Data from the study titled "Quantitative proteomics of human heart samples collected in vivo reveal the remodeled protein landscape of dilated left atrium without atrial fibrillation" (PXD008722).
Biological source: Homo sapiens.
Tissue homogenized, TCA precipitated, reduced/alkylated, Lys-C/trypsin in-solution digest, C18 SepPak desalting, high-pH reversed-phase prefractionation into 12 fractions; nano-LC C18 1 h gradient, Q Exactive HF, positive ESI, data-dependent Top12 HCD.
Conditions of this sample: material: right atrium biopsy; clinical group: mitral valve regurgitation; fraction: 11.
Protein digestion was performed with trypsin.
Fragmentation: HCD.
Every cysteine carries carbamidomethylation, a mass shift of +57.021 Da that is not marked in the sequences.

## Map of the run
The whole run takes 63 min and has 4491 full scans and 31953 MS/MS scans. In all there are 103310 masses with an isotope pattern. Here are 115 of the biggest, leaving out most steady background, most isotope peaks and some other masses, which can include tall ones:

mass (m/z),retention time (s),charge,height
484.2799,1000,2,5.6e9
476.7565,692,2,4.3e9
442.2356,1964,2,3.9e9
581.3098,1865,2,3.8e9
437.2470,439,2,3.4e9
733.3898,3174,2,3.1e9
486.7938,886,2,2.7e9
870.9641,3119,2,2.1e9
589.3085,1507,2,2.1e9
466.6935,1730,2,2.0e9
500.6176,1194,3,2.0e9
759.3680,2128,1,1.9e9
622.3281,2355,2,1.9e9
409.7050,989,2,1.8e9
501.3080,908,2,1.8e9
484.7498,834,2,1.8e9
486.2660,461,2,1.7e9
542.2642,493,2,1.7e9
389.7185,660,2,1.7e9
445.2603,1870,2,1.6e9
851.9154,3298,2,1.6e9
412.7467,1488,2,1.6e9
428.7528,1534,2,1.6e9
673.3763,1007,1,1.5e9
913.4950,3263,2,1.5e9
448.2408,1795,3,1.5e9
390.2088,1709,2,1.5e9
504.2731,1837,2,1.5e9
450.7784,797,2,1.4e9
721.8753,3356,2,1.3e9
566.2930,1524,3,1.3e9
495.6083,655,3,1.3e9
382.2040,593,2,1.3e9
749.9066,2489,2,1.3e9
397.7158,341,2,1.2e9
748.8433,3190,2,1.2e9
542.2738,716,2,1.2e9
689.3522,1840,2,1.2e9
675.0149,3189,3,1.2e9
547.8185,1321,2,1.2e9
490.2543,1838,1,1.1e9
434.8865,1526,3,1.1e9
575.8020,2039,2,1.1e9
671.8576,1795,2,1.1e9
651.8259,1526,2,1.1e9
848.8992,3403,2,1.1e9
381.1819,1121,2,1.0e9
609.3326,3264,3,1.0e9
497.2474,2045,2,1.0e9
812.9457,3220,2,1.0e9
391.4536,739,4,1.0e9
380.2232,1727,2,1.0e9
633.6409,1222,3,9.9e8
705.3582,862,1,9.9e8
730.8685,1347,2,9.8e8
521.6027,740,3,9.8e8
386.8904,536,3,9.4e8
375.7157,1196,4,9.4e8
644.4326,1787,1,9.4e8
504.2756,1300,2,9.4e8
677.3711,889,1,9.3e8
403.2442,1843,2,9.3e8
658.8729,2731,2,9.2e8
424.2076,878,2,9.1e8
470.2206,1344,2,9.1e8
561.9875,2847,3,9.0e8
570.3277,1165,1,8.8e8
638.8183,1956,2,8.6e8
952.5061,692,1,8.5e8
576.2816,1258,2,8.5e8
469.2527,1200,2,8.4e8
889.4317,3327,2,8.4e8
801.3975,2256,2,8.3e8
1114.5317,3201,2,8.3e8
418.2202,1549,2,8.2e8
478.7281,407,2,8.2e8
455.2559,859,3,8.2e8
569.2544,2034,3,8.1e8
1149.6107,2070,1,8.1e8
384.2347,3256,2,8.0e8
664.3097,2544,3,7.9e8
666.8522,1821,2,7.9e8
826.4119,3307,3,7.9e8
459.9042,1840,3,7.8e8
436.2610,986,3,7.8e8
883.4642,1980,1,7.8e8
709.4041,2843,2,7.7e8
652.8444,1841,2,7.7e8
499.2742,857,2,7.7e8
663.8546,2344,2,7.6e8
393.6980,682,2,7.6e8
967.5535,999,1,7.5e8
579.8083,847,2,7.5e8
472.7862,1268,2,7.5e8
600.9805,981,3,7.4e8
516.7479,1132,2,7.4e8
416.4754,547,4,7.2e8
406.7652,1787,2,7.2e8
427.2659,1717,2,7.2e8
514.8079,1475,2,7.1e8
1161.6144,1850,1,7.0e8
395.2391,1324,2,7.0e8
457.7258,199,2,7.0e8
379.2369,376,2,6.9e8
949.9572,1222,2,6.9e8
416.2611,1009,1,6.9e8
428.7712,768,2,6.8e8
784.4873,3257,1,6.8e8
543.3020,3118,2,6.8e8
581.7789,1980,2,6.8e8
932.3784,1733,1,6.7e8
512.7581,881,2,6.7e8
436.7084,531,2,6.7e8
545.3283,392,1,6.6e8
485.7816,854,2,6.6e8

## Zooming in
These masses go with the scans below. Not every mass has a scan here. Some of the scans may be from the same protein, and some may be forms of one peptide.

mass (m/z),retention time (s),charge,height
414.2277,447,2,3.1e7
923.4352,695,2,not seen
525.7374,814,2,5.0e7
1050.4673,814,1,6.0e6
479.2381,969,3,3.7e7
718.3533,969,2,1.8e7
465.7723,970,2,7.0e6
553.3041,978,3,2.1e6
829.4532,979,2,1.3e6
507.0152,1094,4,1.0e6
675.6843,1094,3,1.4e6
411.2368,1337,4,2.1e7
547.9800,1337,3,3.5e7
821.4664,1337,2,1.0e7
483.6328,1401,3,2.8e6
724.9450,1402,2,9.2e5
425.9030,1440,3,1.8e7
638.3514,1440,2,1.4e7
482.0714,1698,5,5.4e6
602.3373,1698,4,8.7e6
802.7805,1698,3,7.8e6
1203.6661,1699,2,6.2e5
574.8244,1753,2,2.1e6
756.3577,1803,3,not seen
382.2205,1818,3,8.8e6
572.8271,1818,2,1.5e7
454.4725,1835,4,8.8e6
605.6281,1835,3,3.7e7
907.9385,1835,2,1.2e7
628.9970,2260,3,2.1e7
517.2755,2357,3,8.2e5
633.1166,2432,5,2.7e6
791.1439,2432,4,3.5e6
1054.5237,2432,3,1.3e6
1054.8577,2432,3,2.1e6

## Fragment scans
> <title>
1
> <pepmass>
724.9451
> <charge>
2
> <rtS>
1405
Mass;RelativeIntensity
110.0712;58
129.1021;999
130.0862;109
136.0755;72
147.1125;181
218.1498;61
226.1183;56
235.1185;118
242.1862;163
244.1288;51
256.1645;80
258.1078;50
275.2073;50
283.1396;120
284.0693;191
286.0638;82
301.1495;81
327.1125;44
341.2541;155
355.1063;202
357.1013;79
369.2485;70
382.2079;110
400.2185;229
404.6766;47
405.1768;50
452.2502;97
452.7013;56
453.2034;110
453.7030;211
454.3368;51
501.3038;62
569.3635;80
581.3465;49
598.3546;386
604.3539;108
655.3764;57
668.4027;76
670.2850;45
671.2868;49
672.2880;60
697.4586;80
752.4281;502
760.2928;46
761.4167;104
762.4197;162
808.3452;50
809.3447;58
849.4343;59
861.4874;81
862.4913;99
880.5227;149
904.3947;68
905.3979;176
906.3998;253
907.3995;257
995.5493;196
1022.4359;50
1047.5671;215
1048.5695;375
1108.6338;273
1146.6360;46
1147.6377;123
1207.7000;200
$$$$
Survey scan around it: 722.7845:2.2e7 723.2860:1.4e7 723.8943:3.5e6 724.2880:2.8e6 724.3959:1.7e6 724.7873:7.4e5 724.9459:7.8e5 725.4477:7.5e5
What each peak is:
y1 147.11
y5 501.30
y6 598.35
y7 655.38
y8 752.43
y9 880.52
y10 995.55
y11 1108.63
y12 1207.70
y12++ 604.35
y13++ 668.40
b2 242.19
b3 341.25
b4 454.34
b5 569.36
b6 697.46
y1-H2O 129.10
y1-NH3 130.09
PPASV internal 452.25
Top hit: LKVLDKPGPPASVK
Posterior probability: 99%

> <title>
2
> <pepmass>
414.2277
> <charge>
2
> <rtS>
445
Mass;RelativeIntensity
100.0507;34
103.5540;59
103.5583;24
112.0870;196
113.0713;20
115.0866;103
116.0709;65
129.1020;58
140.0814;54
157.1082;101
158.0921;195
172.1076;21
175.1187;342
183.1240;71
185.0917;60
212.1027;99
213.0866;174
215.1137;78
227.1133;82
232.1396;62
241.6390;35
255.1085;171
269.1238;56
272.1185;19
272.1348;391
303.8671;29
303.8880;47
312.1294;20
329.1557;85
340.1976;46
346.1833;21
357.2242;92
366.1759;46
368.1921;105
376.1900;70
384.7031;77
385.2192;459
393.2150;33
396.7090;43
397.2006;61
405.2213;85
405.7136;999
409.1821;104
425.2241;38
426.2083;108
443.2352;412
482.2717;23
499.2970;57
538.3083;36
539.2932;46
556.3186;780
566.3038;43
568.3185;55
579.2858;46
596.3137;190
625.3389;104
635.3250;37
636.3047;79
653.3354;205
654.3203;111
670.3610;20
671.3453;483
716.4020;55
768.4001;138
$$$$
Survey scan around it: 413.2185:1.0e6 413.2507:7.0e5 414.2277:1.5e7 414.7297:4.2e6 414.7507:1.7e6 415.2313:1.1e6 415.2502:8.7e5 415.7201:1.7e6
What each peak is:
y1 175.12
y2 232.14
y3 346.18
y4 443.24
y5 556.32
y6 671.35
b2 272.13
b3 385.22
b4 482.27
b4++ 241.64
b5 596.31
b6 653.34
y1-H2O 157.11
y1-NH3 158.09
y2-NH3 215.11
y3-NH3 329.16
y4-H2O 425.22
y4-NH3 426.21
y5-NH3 539.29
y6-NH3 654.32
b2-NH3 255.11
b3-NH3 368.19
b5-NH3 579.29
b6-H2O 635.33
b6-NH3 636.30
a3 357.22
a5 568.32
a6 625.34
prec-H2O++ 405.22
prec-NH3++ 405.71
PN internal 212.10
PNG internal 269.12
imm(R-NH3) 112.09
Top hit: RDLPNGR
Posterior probability: 99%

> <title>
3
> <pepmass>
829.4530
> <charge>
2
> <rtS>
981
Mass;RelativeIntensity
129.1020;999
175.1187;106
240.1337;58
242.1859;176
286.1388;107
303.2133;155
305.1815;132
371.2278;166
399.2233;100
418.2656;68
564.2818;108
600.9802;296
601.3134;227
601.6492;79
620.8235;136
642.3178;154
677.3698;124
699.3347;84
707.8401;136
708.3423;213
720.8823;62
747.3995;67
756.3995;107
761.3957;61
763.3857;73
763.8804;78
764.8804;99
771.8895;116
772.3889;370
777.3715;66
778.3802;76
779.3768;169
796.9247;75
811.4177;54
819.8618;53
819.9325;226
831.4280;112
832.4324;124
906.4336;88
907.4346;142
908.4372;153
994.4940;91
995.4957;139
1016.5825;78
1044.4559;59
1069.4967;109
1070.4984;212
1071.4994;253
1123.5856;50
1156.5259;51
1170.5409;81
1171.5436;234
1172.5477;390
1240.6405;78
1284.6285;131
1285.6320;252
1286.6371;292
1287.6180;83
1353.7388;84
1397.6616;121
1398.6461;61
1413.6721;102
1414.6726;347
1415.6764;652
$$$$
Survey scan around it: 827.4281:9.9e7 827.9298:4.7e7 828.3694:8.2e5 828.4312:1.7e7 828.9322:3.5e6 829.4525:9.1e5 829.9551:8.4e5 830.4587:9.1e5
What each peak is:
y3 305.18
y4 418.27
y9 1016.58
b6 642.32
b7 779.38
b10++ 564.28
b11 1240.64
b11++ 620.82
b12++ 677.37
b13++ 720.88
b14++ 756.40
y1-H2O 129.10
b14-H2O++ 747.40
Top hit: EAVRADHGKYIISAK
Posterior probability: 90%

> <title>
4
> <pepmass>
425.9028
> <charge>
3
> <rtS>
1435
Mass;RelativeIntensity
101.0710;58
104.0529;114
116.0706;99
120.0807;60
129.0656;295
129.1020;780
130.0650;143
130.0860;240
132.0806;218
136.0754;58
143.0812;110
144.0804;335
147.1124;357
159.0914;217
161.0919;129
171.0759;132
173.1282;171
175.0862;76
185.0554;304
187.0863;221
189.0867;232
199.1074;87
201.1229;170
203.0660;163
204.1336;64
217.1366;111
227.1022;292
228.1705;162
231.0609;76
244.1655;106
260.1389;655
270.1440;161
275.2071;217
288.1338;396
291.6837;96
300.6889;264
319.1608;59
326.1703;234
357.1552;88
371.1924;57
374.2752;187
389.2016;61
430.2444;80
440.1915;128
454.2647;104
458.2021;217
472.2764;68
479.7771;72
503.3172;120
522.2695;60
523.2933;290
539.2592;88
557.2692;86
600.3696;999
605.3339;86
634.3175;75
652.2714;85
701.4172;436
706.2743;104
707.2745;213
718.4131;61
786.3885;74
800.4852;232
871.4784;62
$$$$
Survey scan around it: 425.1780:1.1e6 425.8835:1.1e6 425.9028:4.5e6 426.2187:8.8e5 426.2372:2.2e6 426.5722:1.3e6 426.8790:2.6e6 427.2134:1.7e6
What each peak is:
y1 147.11
y2 275.21
y3 374.28
y4 503.32
y5 600.37
y5++ 300.69
y6 701.42
y7 800.49
b2 288.13
y1-H2O 129.10
y1-NH3 130.09
y5-H2O++ 291.68
b3-H2O 357.16
b4-H2O 458.20
b5-H2O 557.27
a2 260.14
ST-CO internal 161.09
ST-H2O internal 171.08
TV-CO internal 173.13
ST internal 189.09
TP internal 199.11
TV internal 201.12
PE internal 227.10
VK internal 228.17
PEV internal 326.17
STVT internal 389.20
PEVK internal 454.26
imm(W) 159.09
Top hit: TWSTVTPEVKK
Posterior probability: 99%

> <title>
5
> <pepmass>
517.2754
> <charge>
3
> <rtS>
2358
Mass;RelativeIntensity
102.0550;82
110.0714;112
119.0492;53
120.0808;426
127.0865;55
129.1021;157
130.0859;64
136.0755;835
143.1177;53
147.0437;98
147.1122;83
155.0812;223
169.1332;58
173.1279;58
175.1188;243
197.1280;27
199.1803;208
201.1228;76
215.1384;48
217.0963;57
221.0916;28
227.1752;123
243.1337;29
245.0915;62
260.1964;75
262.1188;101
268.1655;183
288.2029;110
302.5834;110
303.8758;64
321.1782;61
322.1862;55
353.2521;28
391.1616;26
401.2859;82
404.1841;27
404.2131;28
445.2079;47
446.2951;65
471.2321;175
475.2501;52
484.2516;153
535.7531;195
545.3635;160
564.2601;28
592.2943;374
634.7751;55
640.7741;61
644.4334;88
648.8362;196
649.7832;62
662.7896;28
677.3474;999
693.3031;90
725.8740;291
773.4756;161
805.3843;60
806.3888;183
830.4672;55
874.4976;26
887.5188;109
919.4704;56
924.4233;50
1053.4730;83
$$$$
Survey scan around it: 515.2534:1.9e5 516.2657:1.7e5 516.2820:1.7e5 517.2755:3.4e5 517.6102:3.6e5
What each peak is:
y1 175.12
y2 322.19
y4++ 321.18
y7++ 471.23
y8++ 535.75
y9++ 592.29
y10++ 648.84
y11++ 677.35
y12++ 725.87
y12+++ 484.25
b2 197.13
y7-NH3 924.42
y8-NH3 1053.47
a2 169.13
PG-CO internal 127.09
PG internal 155.08
LI-CO internal 199.18
IE-CO internal 215.14
LI internal 227.18
IE internal 243.13
PGL internal 268.17
imm(E) 102.06
imm(F) 120.08
imm(Y) 136.08
Top hit: VPGLIEGNEYRFR
Posterior probability: 99%
Looks chimeric with: FNEVVSVLK, charge 2, m/z 517.80; its peaks: y1 147.11, y2 260.20, b2 262.12, b3 391.16, y4 446.30, y5 545.36, y6 644.43, y7 773.48, y8 887.52

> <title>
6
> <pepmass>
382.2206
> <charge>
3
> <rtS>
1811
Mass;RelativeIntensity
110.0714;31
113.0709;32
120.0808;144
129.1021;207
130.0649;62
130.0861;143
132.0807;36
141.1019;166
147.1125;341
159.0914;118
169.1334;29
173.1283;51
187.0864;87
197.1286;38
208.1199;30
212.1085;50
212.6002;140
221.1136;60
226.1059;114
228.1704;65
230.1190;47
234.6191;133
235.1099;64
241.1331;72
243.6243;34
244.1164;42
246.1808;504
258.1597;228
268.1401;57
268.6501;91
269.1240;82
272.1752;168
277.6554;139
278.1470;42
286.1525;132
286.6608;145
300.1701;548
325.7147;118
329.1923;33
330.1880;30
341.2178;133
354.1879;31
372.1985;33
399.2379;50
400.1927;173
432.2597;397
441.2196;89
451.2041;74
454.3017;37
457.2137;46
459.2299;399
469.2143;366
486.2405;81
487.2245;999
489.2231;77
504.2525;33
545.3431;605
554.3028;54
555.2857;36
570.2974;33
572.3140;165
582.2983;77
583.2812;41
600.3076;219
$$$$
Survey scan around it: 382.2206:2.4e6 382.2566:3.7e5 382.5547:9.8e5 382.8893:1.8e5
What each peak is:
y1 147.11
y2 246.18
y3 432.26
y4 545.34
b2 286.15
b3 400.19
b4 487.22
b4++ 244.12
b5 600.31
y1-H2O 129.10
y1-NH3 130.09
y2-H2O 228.17
y3-NH3++ 208.12
b2-H2O 268.14
b2-NH3 269.12
b4-H2O 469.21
b4-H2O++ 235.11
b5-H2O 582.30
b5-NH3 583.28
a3 372.20
a4 459.23
a5 572.31
LW-CO internal 272.18
LW internal 300.17
LWV internal 399.24
imm(W) 159.09
Top hit: ERNSLLWVK
Posterior probability: 50%
Other candidates: ERNSILWVK (50%)
These differ only by I and L, which have the same mass.

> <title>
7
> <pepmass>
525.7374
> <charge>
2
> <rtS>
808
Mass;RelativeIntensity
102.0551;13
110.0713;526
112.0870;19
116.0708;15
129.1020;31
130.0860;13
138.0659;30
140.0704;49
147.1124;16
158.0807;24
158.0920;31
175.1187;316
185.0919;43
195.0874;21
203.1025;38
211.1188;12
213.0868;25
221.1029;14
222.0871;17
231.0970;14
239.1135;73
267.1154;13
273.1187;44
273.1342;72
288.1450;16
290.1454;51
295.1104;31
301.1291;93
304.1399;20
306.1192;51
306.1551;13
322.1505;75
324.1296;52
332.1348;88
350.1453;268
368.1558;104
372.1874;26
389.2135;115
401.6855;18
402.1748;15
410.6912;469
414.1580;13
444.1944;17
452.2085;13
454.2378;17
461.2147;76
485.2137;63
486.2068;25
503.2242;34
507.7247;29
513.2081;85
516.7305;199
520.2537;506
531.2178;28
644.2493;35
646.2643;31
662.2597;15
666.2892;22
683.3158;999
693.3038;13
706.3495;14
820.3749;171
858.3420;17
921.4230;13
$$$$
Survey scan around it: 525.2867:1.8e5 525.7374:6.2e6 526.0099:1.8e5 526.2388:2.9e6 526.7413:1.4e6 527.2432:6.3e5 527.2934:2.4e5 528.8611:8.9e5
What each peak is:
y1 175.12
y2 290.15
y3 389.21
y4 520.25
y5 683.32
y6 820.37
y6++ 410.69
y7 921.42
y7++ 461.21
b2 231.10
b3 368.16
b4 531.22
b5 662.26
y1-NH3 158.09
y2-NH3 273.12
y3-NH3 372.19
y4-NH3 503.22
y5-NH3 666.29
y6-H2O++ 401.69
y6-NH3++ 402.17
y7-H2O++ 452.21
b2-H2O 213.09
b3-H2O 350.15
b4-H2O 513.21
b5-H2O 644.25
b7-H2O 858.34
a1 102.06
a2 203.10
prec-H2O++ 516.73
TH-CO internal 211.12
TH-H2O internal 221.10
TH internal 239.11
YM-CO internal 267.12
HY-CO internal 273.13
YM internal 295.11
HY internal 301.13
imm(H) 110.07
imm(R-NH3) 112.09
Top hit: ETHYMVDR
Posterior probability: 99%

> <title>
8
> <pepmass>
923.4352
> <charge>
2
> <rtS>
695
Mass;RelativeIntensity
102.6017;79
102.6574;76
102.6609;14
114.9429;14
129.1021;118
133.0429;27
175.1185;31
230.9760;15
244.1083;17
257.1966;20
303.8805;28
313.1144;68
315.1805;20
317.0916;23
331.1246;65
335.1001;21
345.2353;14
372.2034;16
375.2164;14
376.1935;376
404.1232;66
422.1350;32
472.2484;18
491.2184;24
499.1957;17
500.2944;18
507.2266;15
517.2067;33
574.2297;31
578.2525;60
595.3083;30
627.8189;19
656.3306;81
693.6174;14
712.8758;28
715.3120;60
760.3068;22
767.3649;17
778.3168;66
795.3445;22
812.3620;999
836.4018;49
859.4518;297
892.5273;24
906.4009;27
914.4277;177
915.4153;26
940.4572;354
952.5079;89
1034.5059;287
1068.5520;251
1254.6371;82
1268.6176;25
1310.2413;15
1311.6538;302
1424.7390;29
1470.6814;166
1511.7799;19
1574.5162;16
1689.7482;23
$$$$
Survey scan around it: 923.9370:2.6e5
What each peak is:
y1 175.12
y4 376.19
y5 491.22
y6 578.25
y7 715.31
y8 812.36
y9 940.46
y10 1068.55
y11 1254.64
y11++ 627.82
y12 1311.65
y12++ 656.33
y13 1424.74
y13++ 712.88
y14 1511.78
y15++ 836.40
b3 335.10
b4 422.14
b7 778.32
b9 1034.51
b11 1268.62
b13 1470.68
b3-H2O 317.09
b4-H2O 404.12
b5-H2O 517.21
b6-H2O 574.23
b7-H2O 760.31
prec-H2O++ 914.43
GW internal 244.11
KK internal 257.20
WK internal 315.18
GWK internal 372.20
GWKK internal 500.29
imm(C(cam)) 133.04
Top hit: SSCSIGWKKPHSDGGSR
Posterior probability: 99%

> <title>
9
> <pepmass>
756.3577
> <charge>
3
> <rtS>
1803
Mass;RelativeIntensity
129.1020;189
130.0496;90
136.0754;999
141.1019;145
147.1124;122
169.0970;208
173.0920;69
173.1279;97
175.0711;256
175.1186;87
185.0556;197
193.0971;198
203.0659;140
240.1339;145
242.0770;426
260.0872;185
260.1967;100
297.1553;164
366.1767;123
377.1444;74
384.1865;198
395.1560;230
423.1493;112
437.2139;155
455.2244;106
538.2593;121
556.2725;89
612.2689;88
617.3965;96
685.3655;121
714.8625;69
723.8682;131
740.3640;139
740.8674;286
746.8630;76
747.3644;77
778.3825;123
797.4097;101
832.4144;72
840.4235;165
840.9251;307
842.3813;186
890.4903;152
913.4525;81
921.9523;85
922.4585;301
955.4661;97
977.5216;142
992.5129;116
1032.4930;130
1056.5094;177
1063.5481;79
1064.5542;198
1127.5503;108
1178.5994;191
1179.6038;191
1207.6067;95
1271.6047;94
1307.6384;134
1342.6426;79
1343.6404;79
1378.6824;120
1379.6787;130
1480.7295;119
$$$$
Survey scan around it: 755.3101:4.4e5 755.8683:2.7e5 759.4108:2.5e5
What each peak is:
y1 147.11
y2 260.20
y5 617.40
y8 890.49
y9 977.52
y10 1064.55
y11 1178.60
y12 1307.64
y13 1378.68
y14++ 740.36
y16++ 840.42
y17++ 921.95
b2 203.07
b3 260.09
b4 423.15
y1-H2O 129.10
b2-H2O 185.06
b3-H2O 242.08
a2 175.07
a4 395.16
TA internal 173.09
imm(Y) 136.08
y14++ isotope 740.87
y16++ isotope 840.93
y17++ isotope 922.46
y11 isotope 1179.60
y13 isotope 1379.68
Top hit: DSGYYSLTAENSSGTDTQKIK selected as M+2
Posterior probability: 99%

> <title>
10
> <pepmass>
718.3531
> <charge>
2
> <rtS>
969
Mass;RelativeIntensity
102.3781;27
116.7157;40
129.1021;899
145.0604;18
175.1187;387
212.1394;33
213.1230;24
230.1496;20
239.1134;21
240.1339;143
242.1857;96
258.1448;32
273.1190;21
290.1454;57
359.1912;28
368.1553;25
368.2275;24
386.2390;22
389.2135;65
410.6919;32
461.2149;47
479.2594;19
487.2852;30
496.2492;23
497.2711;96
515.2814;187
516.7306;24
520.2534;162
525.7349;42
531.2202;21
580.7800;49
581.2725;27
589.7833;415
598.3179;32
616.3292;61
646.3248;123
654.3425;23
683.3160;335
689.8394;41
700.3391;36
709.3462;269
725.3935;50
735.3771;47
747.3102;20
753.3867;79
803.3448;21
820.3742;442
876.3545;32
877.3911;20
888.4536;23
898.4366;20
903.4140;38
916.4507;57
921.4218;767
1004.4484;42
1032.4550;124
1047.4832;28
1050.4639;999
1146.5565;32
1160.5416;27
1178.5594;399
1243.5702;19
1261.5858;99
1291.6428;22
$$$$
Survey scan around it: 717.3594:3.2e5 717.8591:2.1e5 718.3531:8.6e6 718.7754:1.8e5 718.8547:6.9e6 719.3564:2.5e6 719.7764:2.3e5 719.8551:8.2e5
Relative to scan 7, this peptide measures about 385.23 Da heavier. The peaks in common include scan 7's y2, y3, y4, y5, y6, y6++, y7 and y7++. Moved by the same mass: that scan's b2 to 616.33 (b6 here), b3 to 753.39 (b7 here), b4 to 916.45 (b8 here), b5 to 1047.48 (b9 here).
What each peak is:
y1 175.12
y2 290.15
y3 389.21
y4 520.25
y5 683.32
y6 820.37
y6++ 410.69
y7 921.42
y7++ 461.21
y8 1050.46
y8++ 525.73
y9 1178.56
y9++ 589.78
y10 1291.64
y10++ 646.32
y11++ 689.84
b2 145.06
b3 258.14
b4 386.24
b5 515.28
b6 616.33
b7 753.39
b8 916.45
b9 1047.48
b10 1146.56
b11 1261.59
y2-NH3 273.12
y6-NH3 803.34
y7-H2O 903.41
y8-H2O 1032.46
y8-H2O++ 516.73
y9-H2O 1160.54
y9-H2O++ 580.78
y9-NH3++ 581.27
b3-H2O 240.13
b4-H2O 368.23
b5-H2O 497.27
b6-H2O 598.32
b7-H2O 735.38
b8-H2O 898.44
b11-H2O 1243.57
a3 230.15
a5 487.29
a7 725.39
a8 888.45
prec-H2O++ 709.35
TH internal 239.11
IK internal 242.19
KET internal 359.19
ETH internal 368.16
KETH internal 496.25
ETHY internal 531.22
Top hit: GSIKETHYMVDR
Posterior probability: 99%

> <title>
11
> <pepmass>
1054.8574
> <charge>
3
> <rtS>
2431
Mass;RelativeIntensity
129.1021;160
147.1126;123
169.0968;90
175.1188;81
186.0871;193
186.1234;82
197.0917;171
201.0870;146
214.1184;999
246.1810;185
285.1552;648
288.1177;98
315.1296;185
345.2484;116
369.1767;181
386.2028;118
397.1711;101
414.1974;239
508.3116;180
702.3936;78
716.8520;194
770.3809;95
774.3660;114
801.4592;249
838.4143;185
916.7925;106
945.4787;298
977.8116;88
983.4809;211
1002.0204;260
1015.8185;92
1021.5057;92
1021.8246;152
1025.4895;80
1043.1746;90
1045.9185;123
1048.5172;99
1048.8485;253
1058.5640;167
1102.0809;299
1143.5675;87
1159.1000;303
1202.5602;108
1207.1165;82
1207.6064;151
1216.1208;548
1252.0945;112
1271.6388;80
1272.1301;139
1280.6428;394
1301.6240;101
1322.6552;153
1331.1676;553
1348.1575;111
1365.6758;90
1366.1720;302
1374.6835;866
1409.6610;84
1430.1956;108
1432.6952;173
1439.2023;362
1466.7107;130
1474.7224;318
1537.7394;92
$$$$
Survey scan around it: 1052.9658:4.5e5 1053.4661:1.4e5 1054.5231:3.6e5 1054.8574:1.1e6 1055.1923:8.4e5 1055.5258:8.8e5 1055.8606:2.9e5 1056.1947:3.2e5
What each peak is:
y1 147.11
y2 246.18
y3 345.25
y4 508.31
y6 702.39
y7 801.46
y12 1432.70
y12++ 716.85
y13++ 774.37
y14++ 838.41
y16++ 945.48
y17++ 1002.02
y18++ 1058.56
y19++ 1102.08
y20++ 1159.10
y21++ 1216.12
y22++ 1280.64
y23++ 1331.17
y24++ 1374.68
y25++ 1439.20
y26++ 1474.72
y26+++ 983.48
b2 214.12
b3 285.16
b4 414.20
y1-H2O 129.10
y21-H2O++ 1207.12
y21-NH3++ 1207.61
y22-H2O++ 1271.64
y22-NH3++ 1272.13
y23-NH3++ 1322.66
y24-H2O++ 1365.68
y24-NH3++ 1366.17
y25-H2O++ 1430.20
b2-NH3 197.09
b4-NH3 397.17
a2 186.12
a4 386.20
prec-H2O+++ 1048.52
prec-NH3+++ 1048.85
NA internal 186.09
AE internal 201.09
AES internal 288.12
NAE internal 315.13
Top hit: VNAESTENNSLLTIKDACREDVGHYVVK selected as M+1
Posterior probability: 99%

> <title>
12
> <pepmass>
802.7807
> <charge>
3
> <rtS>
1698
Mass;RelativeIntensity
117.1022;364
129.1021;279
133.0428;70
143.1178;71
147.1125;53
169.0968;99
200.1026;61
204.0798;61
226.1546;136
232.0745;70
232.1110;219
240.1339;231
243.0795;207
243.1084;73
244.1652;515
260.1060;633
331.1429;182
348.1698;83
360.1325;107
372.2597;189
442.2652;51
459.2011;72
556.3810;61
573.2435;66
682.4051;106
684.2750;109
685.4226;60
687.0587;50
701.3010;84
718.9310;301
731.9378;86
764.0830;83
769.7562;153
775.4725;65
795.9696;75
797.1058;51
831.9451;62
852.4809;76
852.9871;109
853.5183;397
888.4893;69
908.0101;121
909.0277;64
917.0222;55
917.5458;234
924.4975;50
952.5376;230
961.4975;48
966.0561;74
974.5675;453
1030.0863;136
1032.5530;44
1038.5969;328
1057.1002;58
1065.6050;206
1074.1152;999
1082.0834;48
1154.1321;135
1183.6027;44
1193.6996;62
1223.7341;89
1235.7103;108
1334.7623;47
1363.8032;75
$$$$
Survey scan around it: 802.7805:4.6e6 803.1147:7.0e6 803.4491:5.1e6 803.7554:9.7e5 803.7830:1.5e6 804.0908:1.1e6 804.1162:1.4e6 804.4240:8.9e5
What each peak is:
y1 147.11
y2 244.17
y3 372.26
y5 556.38
y6 685.42
y11 1223.73
y13++ 718.93
y14++ 775.47
y16++ 853.52
y17++ 917.55
y18++ 974.57
y19++ 1038.60
y20++ 1074.12
y21++ 1154.13
y21+++ 769.76
b2 260.11
b3 331.14
b4 459.20
b5 573.24
b6 701.30
b11 1183.60
b18++ 961.50
b20++ 1082.08
y1-H2O 129.10
y2-H2O 226.15
y17-NH3++ 909.03
y18-NH3++ 966.06
y19-NH3++ 1030.09
y20-NH3++ 1065.61
b6-NH3 684.28
a2 232.11
prec-NH3+++ 797.11
PA internal 169.10
AQ internal 200.10
CA-CO internal 204.08
CA internal 232.07
QN internal 243.11
CAQ internal 360.13
AELK internal 442.27
imm(C(cam)) 133.04
Top hit: VCAQNQVGIGRPAELKEAIKPK
Posterior probability: 99%

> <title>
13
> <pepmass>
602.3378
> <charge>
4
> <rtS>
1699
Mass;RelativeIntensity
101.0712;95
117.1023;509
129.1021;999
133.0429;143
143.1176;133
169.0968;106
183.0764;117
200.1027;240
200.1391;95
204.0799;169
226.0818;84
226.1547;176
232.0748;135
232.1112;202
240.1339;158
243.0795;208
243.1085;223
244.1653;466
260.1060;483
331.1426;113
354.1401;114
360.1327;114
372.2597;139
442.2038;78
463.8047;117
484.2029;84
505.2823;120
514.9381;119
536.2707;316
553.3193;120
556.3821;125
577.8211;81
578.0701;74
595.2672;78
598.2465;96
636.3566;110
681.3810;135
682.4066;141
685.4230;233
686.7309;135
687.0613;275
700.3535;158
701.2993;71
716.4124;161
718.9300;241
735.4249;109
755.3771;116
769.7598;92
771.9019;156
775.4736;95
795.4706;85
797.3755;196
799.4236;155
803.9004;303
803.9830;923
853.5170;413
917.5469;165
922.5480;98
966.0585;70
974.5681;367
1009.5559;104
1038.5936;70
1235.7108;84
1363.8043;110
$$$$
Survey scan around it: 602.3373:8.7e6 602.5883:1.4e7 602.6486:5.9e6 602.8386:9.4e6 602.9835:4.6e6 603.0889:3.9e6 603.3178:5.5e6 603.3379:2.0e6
Same neutral mass as scan 12, at another charge and at about the same time. The peaks in common include that scan's y6, y13++, y14++, y16++, y17++, y18++, y19++ and y21+++.
What each peak is:
y2 244.17
y3 372.26
y5 556.38
y6 685.42
y8++ 463.80
y13++ 718.93
y14++ 775.47
y15++ 803.98
y16++ 853.52
y17++ 917.55
y18++ 974.57
y19++ 1038.59
y20+++ 716.41
y21+++ 769.76
b2 260.11
b3 331.14
b6 701.30
y1-H2O 129.10
y2-H2O 226.15
y15-NH3++ 795.47
y18-NH3++ 966.06
a2 232.11
CAQ internal 360.13
AQNQ internal 442.20
imm(Q) 101.07
imm(C(cam)) 133.04
Top hit: VCAQNQVGIGRPAELKEAIKPK
Posterior probability: 99%

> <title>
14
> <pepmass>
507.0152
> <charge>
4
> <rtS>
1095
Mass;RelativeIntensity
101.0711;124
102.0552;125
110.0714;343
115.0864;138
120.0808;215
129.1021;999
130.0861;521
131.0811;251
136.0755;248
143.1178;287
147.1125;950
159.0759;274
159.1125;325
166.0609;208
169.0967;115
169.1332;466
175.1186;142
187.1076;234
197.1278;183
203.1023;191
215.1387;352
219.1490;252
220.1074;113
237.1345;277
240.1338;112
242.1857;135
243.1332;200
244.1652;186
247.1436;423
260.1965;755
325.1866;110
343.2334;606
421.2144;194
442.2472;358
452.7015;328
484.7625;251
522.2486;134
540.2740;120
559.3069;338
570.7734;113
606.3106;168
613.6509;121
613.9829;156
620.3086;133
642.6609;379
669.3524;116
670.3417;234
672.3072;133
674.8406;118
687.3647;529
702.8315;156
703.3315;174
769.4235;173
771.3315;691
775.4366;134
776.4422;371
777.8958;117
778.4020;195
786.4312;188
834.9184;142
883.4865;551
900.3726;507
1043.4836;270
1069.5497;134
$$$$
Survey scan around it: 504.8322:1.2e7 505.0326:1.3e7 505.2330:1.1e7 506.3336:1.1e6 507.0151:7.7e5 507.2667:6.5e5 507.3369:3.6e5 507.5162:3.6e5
What each peak is:
y1 147.11
y3 343.23
y5 559.31
y6 687.36
y7 786.43
y8 883.49
y8++ 442.25
y10 1069.55
y14++ 777.90
y15++ 834.92
y17+++ 613.65
y18+++ 642.66
b2 187.11
b12++ 620.31
y1-H2O 129.10
y1-NH3 130.09
y6-H2O 669.35
y6-NH3 670.34
b2-H2O 169.10
b3-H2O 240.13
a2 159.11
PVQ internal 325.19
imm(Q) 101.07
imm(E) 102.06
imm(H) 110.07
imm(Y) 136.08
y17+++ isotope 613.98
y14++ isotope 778.40
Top hit: VSAVNHYGKGEPVQSEPVK
Posterior probability: 99%

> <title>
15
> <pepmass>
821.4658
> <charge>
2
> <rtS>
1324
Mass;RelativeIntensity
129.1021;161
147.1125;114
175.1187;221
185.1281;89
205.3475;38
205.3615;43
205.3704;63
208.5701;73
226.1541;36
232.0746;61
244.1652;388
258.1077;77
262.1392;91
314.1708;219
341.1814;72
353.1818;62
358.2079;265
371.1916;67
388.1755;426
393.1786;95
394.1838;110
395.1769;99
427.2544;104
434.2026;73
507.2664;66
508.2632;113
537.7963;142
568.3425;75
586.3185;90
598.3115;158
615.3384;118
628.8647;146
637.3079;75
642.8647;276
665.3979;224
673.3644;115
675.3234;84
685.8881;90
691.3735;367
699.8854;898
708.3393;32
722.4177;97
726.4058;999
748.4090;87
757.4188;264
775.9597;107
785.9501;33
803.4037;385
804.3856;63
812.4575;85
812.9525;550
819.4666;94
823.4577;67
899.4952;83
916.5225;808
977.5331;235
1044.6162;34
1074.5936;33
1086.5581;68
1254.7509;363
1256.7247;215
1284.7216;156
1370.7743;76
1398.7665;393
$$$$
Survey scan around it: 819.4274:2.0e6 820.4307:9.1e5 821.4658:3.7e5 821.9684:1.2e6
What each peak is:
y1 147.11
y2 244.17
y3 358.21
y5 568.34
y6 665.40
y7 722.42
y8 819.47
y9 916.52
y10 1044.62
y12 1254.75
y14++ 785.95
b2 232.07
b3 388.18
b5 598.31
b6 726.41
b7 823.46
b9 977.53
b10 1074.59
b10++ 537.80
b11++ 586.32
b12 1284.72
b12++ 642.86
b13 1398.77
b13++ 699.89
b14++ 748.41
y1-H2O 129.10
y2-H2O 226.15
y3-NH3 341.18
y9-NH3 899.50
b13-NH3++ 691.37
a12 1256.72
a13 1370.77
prec-H2O++ 812.46
prec-NH3++ 812.95
Top hit: ACRPIKPPGPPINPK
Posterior probability: 99%

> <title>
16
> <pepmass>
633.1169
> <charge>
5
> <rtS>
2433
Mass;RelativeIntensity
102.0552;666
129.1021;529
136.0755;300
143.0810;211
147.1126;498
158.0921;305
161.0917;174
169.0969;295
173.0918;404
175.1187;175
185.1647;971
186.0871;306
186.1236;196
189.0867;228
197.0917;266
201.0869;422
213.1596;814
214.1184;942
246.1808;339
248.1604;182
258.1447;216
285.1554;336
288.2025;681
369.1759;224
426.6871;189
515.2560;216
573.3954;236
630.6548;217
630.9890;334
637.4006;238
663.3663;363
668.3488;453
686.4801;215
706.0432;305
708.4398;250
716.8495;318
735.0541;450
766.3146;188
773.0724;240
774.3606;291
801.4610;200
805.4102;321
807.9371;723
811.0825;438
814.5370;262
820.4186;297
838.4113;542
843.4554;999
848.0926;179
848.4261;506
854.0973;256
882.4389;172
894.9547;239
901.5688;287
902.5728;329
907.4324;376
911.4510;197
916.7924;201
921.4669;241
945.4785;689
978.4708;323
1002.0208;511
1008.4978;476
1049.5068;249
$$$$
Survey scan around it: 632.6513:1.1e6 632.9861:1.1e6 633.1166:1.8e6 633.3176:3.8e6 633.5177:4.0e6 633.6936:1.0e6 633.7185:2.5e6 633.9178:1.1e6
What each peak is:
y1 147.11
y2 246.18
y7 801.46
y12++ 716.85
y13++ 774.36
y14++ 838.41
y15++ 894.95
y16++ 945.48
y16+++ 630.65
y17++ 1002.02
y17+++ 668.35
y18+++ 706.04
y19+++ 735.05
y20+++ 773.07
y21+++ 811.08
y22+++ 854.10
y24+++ 916.79
b2 214.12
b3 285.16
y1-H2O 129.10
b2-NH3 197.09
a2 186.12
imm(E) 102.06
imm(Y) 136.08
y16+++ isotope 630.99
Top hit: VNAESTENNSLLTIKDACREDVGHYVVK
Posterior probability: 99%

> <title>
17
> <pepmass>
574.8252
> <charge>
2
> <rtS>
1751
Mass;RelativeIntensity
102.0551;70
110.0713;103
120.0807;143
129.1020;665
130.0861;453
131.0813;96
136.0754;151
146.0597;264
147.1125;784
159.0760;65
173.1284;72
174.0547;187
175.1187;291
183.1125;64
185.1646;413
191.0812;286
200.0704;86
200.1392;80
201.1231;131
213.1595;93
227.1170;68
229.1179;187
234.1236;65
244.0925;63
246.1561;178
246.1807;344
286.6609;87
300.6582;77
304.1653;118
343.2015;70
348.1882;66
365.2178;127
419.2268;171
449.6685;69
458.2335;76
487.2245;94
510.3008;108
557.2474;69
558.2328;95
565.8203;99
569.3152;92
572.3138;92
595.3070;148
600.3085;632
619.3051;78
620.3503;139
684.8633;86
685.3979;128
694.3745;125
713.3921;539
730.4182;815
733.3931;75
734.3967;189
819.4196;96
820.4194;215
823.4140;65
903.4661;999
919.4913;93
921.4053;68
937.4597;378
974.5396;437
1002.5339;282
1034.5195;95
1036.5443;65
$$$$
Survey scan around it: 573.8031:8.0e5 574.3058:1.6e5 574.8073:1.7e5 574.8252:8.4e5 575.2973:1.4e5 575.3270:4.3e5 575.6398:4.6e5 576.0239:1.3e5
What each peak is:
y1 147.11
y2 246.18
y8++ 510.30
b4 487.22
b5 600.31
b5++ 300.66
b6 713.39
b7 903.47
b8 1002.53
y1-H2O 129.10
y1-NH3 130.09
y3-NH3 419.23
a1 102.06
a5 572.31
a6 685.40
a8 974.54
prec-H2O++ 565.82
Top hit: ERNSLLW(kyn)VK
Posterior probability: 45%
Other candidates: ERNSILW(kyn)VK (45%)
These differ only by I and L, which have the same mass.

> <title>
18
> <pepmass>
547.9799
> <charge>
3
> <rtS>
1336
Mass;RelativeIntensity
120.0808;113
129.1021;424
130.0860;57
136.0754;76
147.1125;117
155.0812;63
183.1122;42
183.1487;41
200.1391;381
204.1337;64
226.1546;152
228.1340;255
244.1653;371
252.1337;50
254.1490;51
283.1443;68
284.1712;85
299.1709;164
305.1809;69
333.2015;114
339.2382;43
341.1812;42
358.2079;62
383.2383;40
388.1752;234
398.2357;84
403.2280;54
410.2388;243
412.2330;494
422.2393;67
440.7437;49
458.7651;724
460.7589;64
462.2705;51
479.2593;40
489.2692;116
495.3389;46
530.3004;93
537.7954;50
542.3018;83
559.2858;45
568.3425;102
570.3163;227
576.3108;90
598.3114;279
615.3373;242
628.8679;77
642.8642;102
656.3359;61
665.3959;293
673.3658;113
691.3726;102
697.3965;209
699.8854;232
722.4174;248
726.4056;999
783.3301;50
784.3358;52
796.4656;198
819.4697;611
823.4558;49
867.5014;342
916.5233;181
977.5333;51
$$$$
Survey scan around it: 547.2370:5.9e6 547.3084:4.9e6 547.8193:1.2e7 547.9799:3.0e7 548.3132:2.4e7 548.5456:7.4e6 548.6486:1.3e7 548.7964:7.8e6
Same neutral mass as scan 15, in a different charge state and at about the same time. The peaks in common include that scan's y1, y2, y3, y5, y6, y7, y8 and y9.
What each peak is:
y1 147.11
y2 244.17
y3 358.21
y5 568.34
y6 665.40
y6++ 333.20
y7 722.42
y8 819.47
y8++ 410.24
y9 916.52
y9++ 458.77
b3 388.18
b5 598.31
b6 726.41
b7 823.46
b7++ 412.23
b8++ 460.76
b9 977.53
b9++ 489.27
b10++ 537.80
b12++ 642.86
b13++ 699.89
y1-H2O 129.10
y1-NH3 130.09
y2-H2O 226.15
y3-NH3 341.18
b7-H2O++ 403.23
b13-NH3++ 691.37
a5 570.32
prec-NH3+++ 542.30
PG internal 155.08
PPG internal 252.13
PIK internal 339.24
PPIN internal 422.24
PGPPI internal 462.27
RPIK internal 495.34
PGPPIN internal 576.31
Top hit: ACRPIKPPGPPINPK
Posterior probability: 99%
Looks chimeric with: NLAVSQVVHK, charge 2, m/z 547.82; its peaks: b2 228.13, y2 284.17, b3 299.17, y3 383.24, b4 398.24, y6 697.40, y7 796.47, y8 867.50

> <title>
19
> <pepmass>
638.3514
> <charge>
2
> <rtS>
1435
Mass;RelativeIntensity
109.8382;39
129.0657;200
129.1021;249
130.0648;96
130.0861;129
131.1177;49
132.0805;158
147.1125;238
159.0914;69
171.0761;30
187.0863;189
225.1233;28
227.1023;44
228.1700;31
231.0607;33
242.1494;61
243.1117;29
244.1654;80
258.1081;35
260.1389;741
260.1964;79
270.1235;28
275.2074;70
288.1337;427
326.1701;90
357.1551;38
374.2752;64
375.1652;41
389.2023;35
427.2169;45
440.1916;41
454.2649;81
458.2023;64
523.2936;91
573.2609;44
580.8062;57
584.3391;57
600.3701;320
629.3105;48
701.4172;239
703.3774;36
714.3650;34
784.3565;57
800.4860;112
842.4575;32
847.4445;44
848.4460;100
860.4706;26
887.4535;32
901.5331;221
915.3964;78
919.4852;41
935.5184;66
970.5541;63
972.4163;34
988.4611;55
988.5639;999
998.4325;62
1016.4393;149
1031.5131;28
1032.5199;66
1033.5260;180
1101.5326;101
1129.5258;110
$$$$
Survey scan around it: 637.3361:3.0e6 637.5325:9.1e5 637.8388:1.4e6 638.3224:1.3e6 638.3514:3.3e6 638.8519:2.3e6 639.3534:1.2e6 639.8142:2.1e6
Same neutral mass as scan 4, in a different charge state and at about the same time. Recurring here: scan 4's b2, y1, y2, y3, y5, y6 and y7.
What each peak is:
y1 147.11
y2 275.21
y3 374.28
y5 600.37
y6 701.42
y7 800.49
y8 901.53
y9 988.56
b2 288.13
b3 375.17
y1-H2O 129.10
y1-NH3 130.09
y9-H2O 970.55
b2-H2O 270.12
b3-H2O 357.16
b4-H2O 458.20
a2 260.14
PE internal 227.10
VK internal 228.17
PEV internal 326.17
STVT internal 389.20
VTPE internal 427.22
PEVK internal 454.26
imm(W) 159.09
Top hit: TWSTVTPEVKK
Posterior probability: 99%

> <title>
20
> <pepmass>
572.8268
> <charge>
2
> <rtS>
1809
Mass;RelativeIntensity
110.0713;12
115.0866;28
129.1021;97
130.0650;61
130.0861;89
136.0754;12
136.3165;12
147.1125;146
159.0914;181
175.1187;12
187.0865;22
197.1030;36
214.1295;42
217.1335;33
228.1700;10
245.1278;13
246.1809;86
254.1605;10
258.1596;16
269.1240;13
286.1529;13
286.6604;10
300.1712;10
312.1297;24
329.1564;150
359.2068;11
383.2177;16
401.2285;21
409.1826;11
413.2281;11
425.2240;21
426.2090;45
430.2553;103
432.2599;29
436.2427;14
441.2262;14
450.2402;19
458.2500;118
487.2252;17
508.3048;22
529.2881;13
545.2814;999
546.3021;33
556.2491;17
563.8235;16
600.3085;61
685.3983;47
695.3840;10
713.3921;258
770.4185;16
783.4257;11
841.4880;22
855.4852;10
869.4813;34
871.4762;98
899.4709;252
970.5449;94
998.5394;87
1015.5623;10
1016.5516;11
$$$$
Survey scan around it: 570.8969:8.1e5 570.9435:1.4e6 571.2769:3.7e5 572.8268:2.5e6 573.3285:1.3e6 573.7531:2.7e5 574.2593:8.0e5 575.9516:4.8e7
What each peak is:
y1 147.11
y2 246.18
y3 432.26
y7++ 430.26
y8++ 508.30
b2 286.15
b4 487.23
b5 600.31
b6 713.39
b7 899.47
b7++ 450.24
b8 998.54
y1-H2O 129.10
y1-NH3 130.09
y2-H2O 228.17
y7-H2O 841.49
b2-NH3 269.12
b6-H2O 695.38
a6 685.40
a7 871.48
a8 970.54
prec-H2O++ 563.82
imm(W) 159.09
Top hit: ERNSLLWVK
Posterior probability: 50%
Other candidates: ERNSILWVK (50%)
These differ only by I and L, which have the same mass.

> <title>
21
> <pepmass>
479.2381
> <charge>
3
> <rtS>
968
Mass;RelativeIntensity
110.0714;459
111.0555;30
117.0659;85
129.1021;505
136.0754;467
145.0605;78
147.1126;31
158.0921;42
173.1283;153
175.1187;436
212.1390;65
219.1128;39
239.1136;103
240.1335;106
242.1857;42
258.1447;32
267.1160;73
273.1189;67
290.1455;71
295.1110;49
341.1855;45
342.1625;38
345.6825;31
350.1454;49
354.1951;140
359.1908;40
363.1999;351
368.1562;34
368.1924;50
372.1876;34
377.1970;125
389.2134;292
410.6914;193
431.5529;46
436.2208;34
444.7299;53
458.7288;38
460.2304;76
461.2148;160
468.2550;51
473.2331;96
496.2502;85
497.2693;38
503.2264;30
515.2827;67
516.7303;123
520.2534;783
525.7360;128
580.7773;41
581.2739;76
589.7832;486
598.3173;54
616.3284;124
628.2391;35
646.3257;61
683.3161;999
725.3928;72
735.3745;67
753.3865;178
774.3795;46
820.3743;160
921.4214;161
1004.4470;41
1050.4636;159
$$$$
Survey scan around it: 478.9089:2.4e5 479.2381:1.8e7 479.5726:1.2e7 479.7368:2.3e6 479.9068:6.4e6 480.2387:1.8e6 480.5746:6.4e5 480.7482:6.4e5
Same neutral mass as scan 10, at another charge and at about the same time. Recurring here: scan 10's y6, y6++, y7, y7++, y8, y8++, y9++ and y10++.
What each peak is:
y1 175.12
y2 290.15
y3 389.21
y4 520.25
y5 683.32
y5++ 342.16
y6 820.37
y6++ 410.69
y7 921.42
y7++ 461.21
y8 1050.46
y8++ 525.74
y9++ 589.78
y10++ 646.33
y11+++ 460.23
b2 145.06
b3 258.14
b5 515.28
b6 616.33
b7 753.39
b7++ 377.20
b8++ 458.73
y1-NH3 158.09
y2-NH3 273.12
y3-NH3 372.19
y4-NH3 503.23
y8-H2O++ 516.73
y9-H2O++ 580.78
y9-NH3++ 581.27
b3-H2O 240.13
b5-H2O 497.27
b6-H2O 598.32
b7-H2O 735.37
b7-H2O++ 368.19
a2 117.07
a7 725.39
prec-H2O+++ 473.23
TH internal 239.11
IK internal 242.19
YM-CO internal 267.12
YM internal 295.11
ETH-H2O internal 350.15
KET internal 359.19
ETH internal 368.16
KETH internal 496.25
imm(H) 110.07
imm(Y) 136.08
Top hit: GSIKETHYMVDR
Posterior probability: 99%

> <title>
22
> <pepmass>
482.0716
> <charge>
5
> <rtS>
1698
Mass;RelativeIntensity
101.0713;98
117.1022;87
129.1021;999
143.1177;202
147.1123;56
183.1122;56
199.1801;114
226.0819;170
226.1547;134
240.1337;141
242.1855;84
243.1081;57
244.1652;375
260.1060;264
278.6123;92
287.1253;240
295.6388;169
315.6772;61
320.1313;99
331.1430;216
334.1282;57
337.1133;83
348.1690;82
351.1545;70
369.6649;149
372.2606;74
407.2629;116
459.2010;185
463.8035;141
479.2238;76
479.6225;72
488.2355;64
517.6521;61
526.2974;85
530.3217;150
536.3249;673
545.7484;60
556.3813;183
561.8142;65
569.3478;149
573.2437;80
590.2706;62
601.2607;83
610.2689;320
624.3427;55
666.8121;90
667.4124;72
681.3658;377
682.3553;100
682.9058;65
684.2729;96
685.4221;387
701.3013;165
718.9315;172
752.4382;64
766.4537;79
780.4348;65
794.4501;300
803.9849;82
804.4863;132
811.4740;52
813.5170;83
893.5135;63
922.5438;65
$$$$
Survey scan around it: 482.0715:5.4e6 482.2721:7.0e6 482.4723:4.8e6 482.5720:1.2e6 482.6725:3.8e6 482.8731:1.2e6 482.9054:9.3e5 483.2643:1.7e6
Same neutral mass as scan 13, at another charge and at about the same time. Recurring here: scan 13's b6, y2, y3, y5, y6, y8++, y13++ and y15++.
What each peak is:
y1 147.11
y2 244.17
y3 372.26
y5 556.38
y6 685.42
y7 813.52
y7++ 407.26
y8++ 463.80
y13++ 718.93
y13+++ 479.62
y15++ 803.98
y15+++ 536.32
y16+++ 569.35
b2 260.11
b3 331.14
b4 459.20
b5 573.24
b6 701.30
y1-H2O 129.10
y2-H2O 226.15
y6-H2O 667.41
b6-NH3 684.27
imm(Q) 101.07
y15++ isotope 804.49
Top hit: VCAQNQVGIGRPAELKEAIKPK
Posterior probability: 99%

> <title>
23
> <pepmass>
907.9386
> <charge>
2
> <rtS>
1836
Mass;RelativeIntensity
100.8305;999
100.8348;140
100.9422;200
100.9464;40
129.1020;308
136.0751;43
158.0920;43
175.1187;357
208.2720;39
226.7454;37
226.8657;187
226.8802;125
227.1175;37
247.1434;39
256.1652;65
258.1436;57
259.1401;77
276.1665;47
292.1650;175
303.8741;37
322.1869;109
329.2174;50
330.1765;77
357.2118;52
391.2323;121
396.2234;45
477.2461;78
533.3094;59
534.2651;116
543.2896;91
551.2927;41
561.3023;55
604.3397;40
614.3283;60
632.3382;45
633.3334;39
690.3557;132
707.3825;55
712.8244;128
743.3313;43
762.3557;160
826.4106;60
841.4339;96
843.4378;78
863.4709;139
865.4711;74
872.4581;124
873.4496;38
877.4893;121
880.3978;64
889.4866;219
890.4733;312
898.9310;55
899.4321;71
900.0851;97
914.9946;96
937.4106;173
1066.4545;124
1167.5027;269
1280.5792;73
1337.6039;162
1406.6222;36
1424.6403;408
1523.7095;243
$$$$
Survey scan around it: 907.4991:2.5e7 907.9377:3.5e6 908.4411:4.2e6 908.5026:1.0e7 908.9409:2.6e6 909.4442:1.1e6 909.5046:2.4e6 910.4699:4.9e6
What each peak is:
y1 175.12
y2 322.19
y5 743.33
y6 880.40
y7 937.41
y8 1066.45
y9 1167.50
y10 1280.58
y11 1337.60
y12 1424.64
y12++ 712.82
y13 1523.71
y13++ 762.36
y14++ 826.41
b2 292.17
b3 391.23
y1-NH3 158.09
y12-H2O 1406.62
prec-H2O++ 898.93
prec-NH3++ 899.43
SGL internal 258.14
VSGL internal 357.21
imm(Y) 136.08
Top hit: YKVSGLTEGHEYEFR
Posterior probability: 99%

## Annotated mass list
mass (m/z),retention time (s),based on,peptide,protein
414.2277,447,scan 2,RDLPNGR,TTN
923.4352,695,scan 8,SSCSIGWKKPHSDGGSR,TTN
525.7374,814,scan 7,ETHYMVDR,TTN
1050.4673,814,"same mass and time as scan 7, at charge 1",ETHYMVDR,TTN
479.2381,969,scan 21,GSIKETHYMVDR,TTN
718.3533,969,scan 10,GSIKETHYMVDR,TTN
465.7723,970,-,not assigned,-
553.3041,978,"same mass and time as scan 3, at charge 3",EAVRADHGKYIISAK,TTN
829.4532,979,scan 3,EAVRADHGKYIISAK,TTN
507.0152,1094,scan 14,VSAVNHYGKGEPVQSEPVK,TTN
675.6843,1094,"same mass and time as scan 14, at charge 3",VSAVNHYGKGEPVQSEPVK,TTN
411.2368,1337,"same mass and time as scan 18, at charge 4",ACRPIKPPGPPINPK,TTN
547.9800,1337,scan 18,ACRPIKPPGPPINPK,TTN
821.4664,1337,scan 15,ACRPIKPPGPPINPK,TTN
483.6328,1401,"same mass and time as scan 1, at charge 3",LKVLDKPGPPASVK,TTN
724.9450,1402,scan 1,LKVLDKPGPPASVK,TTN
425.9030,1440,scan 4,TWSTVTPEVKK,TTN
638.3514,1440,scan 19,TWSTVTPEVKK,TTN
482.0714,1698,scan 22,VCAQNQVGIGRPAELKEAIKPK,TTN
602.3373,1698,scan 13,VCAQNQVGIGRPAELKEAIKPK,TTN
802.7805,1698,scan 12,VCAQNQVGIGRPAELKEAIKPK,TTN
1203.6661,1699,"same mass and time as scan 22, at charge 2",VCAQNQVGIGRPAELKEAIKPK,TTN
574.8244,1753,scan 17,ERNSLLW(kyn)VK (I or L uncertain),TTN
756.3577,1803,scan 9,DSGYYSLTAENSSGTDTQKIK selected as M+2,TTN
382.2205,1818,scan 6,ERNSLLWVK (I or L uncertain),TTN
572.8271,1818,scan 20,ERNSLLWVK (I or L uncertain),TTN
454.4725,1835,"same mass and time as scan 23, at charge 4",YKVSGLTEGHEYEFR,TTN
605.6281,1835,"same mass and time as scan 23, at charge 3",YKVSGLTEGHEYEFR,TTN
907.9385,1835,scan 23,YKVSGLTEGHEYEFR,TTN
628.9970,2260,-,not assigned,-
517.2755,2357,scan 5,VPGLIEGNEYRFR,TTN
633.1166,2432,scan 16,VNAESTENNSLLTIKDACREDVGHYVVK,TTN
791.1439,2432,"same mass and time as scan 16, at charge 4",VNAESTENNSLLTIKDACREDVGHYVVK,TTN
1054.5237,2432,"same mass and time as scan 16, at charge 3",VNAESTENNSLLTIKDACREDVGHYVVK,TTN
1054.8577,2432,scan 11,VNAESTENNSLLTIKDACREDVGHYVVK selected as M+1,TTN

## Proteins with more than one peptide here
- Scans 1, 2, 3, 4, 5, 6, 7, 8, 9, 10, 11, 12, 13, 14, 15, 16, 17, 18, 19, 20, 21, 22 and 23: 15 peptides of Titin (TTN, Q8WZ42). These scans cover residues 18724-18738, 18793-18805, 18897-18911, 19080-19091, 19504-19525, 19671-19681, 19892-19912, 20059-20067, 20310-20323, 20825-20841, 21473-21491, 22323-22329, 22641-22655 and 23121-23148 of its 34350 residues.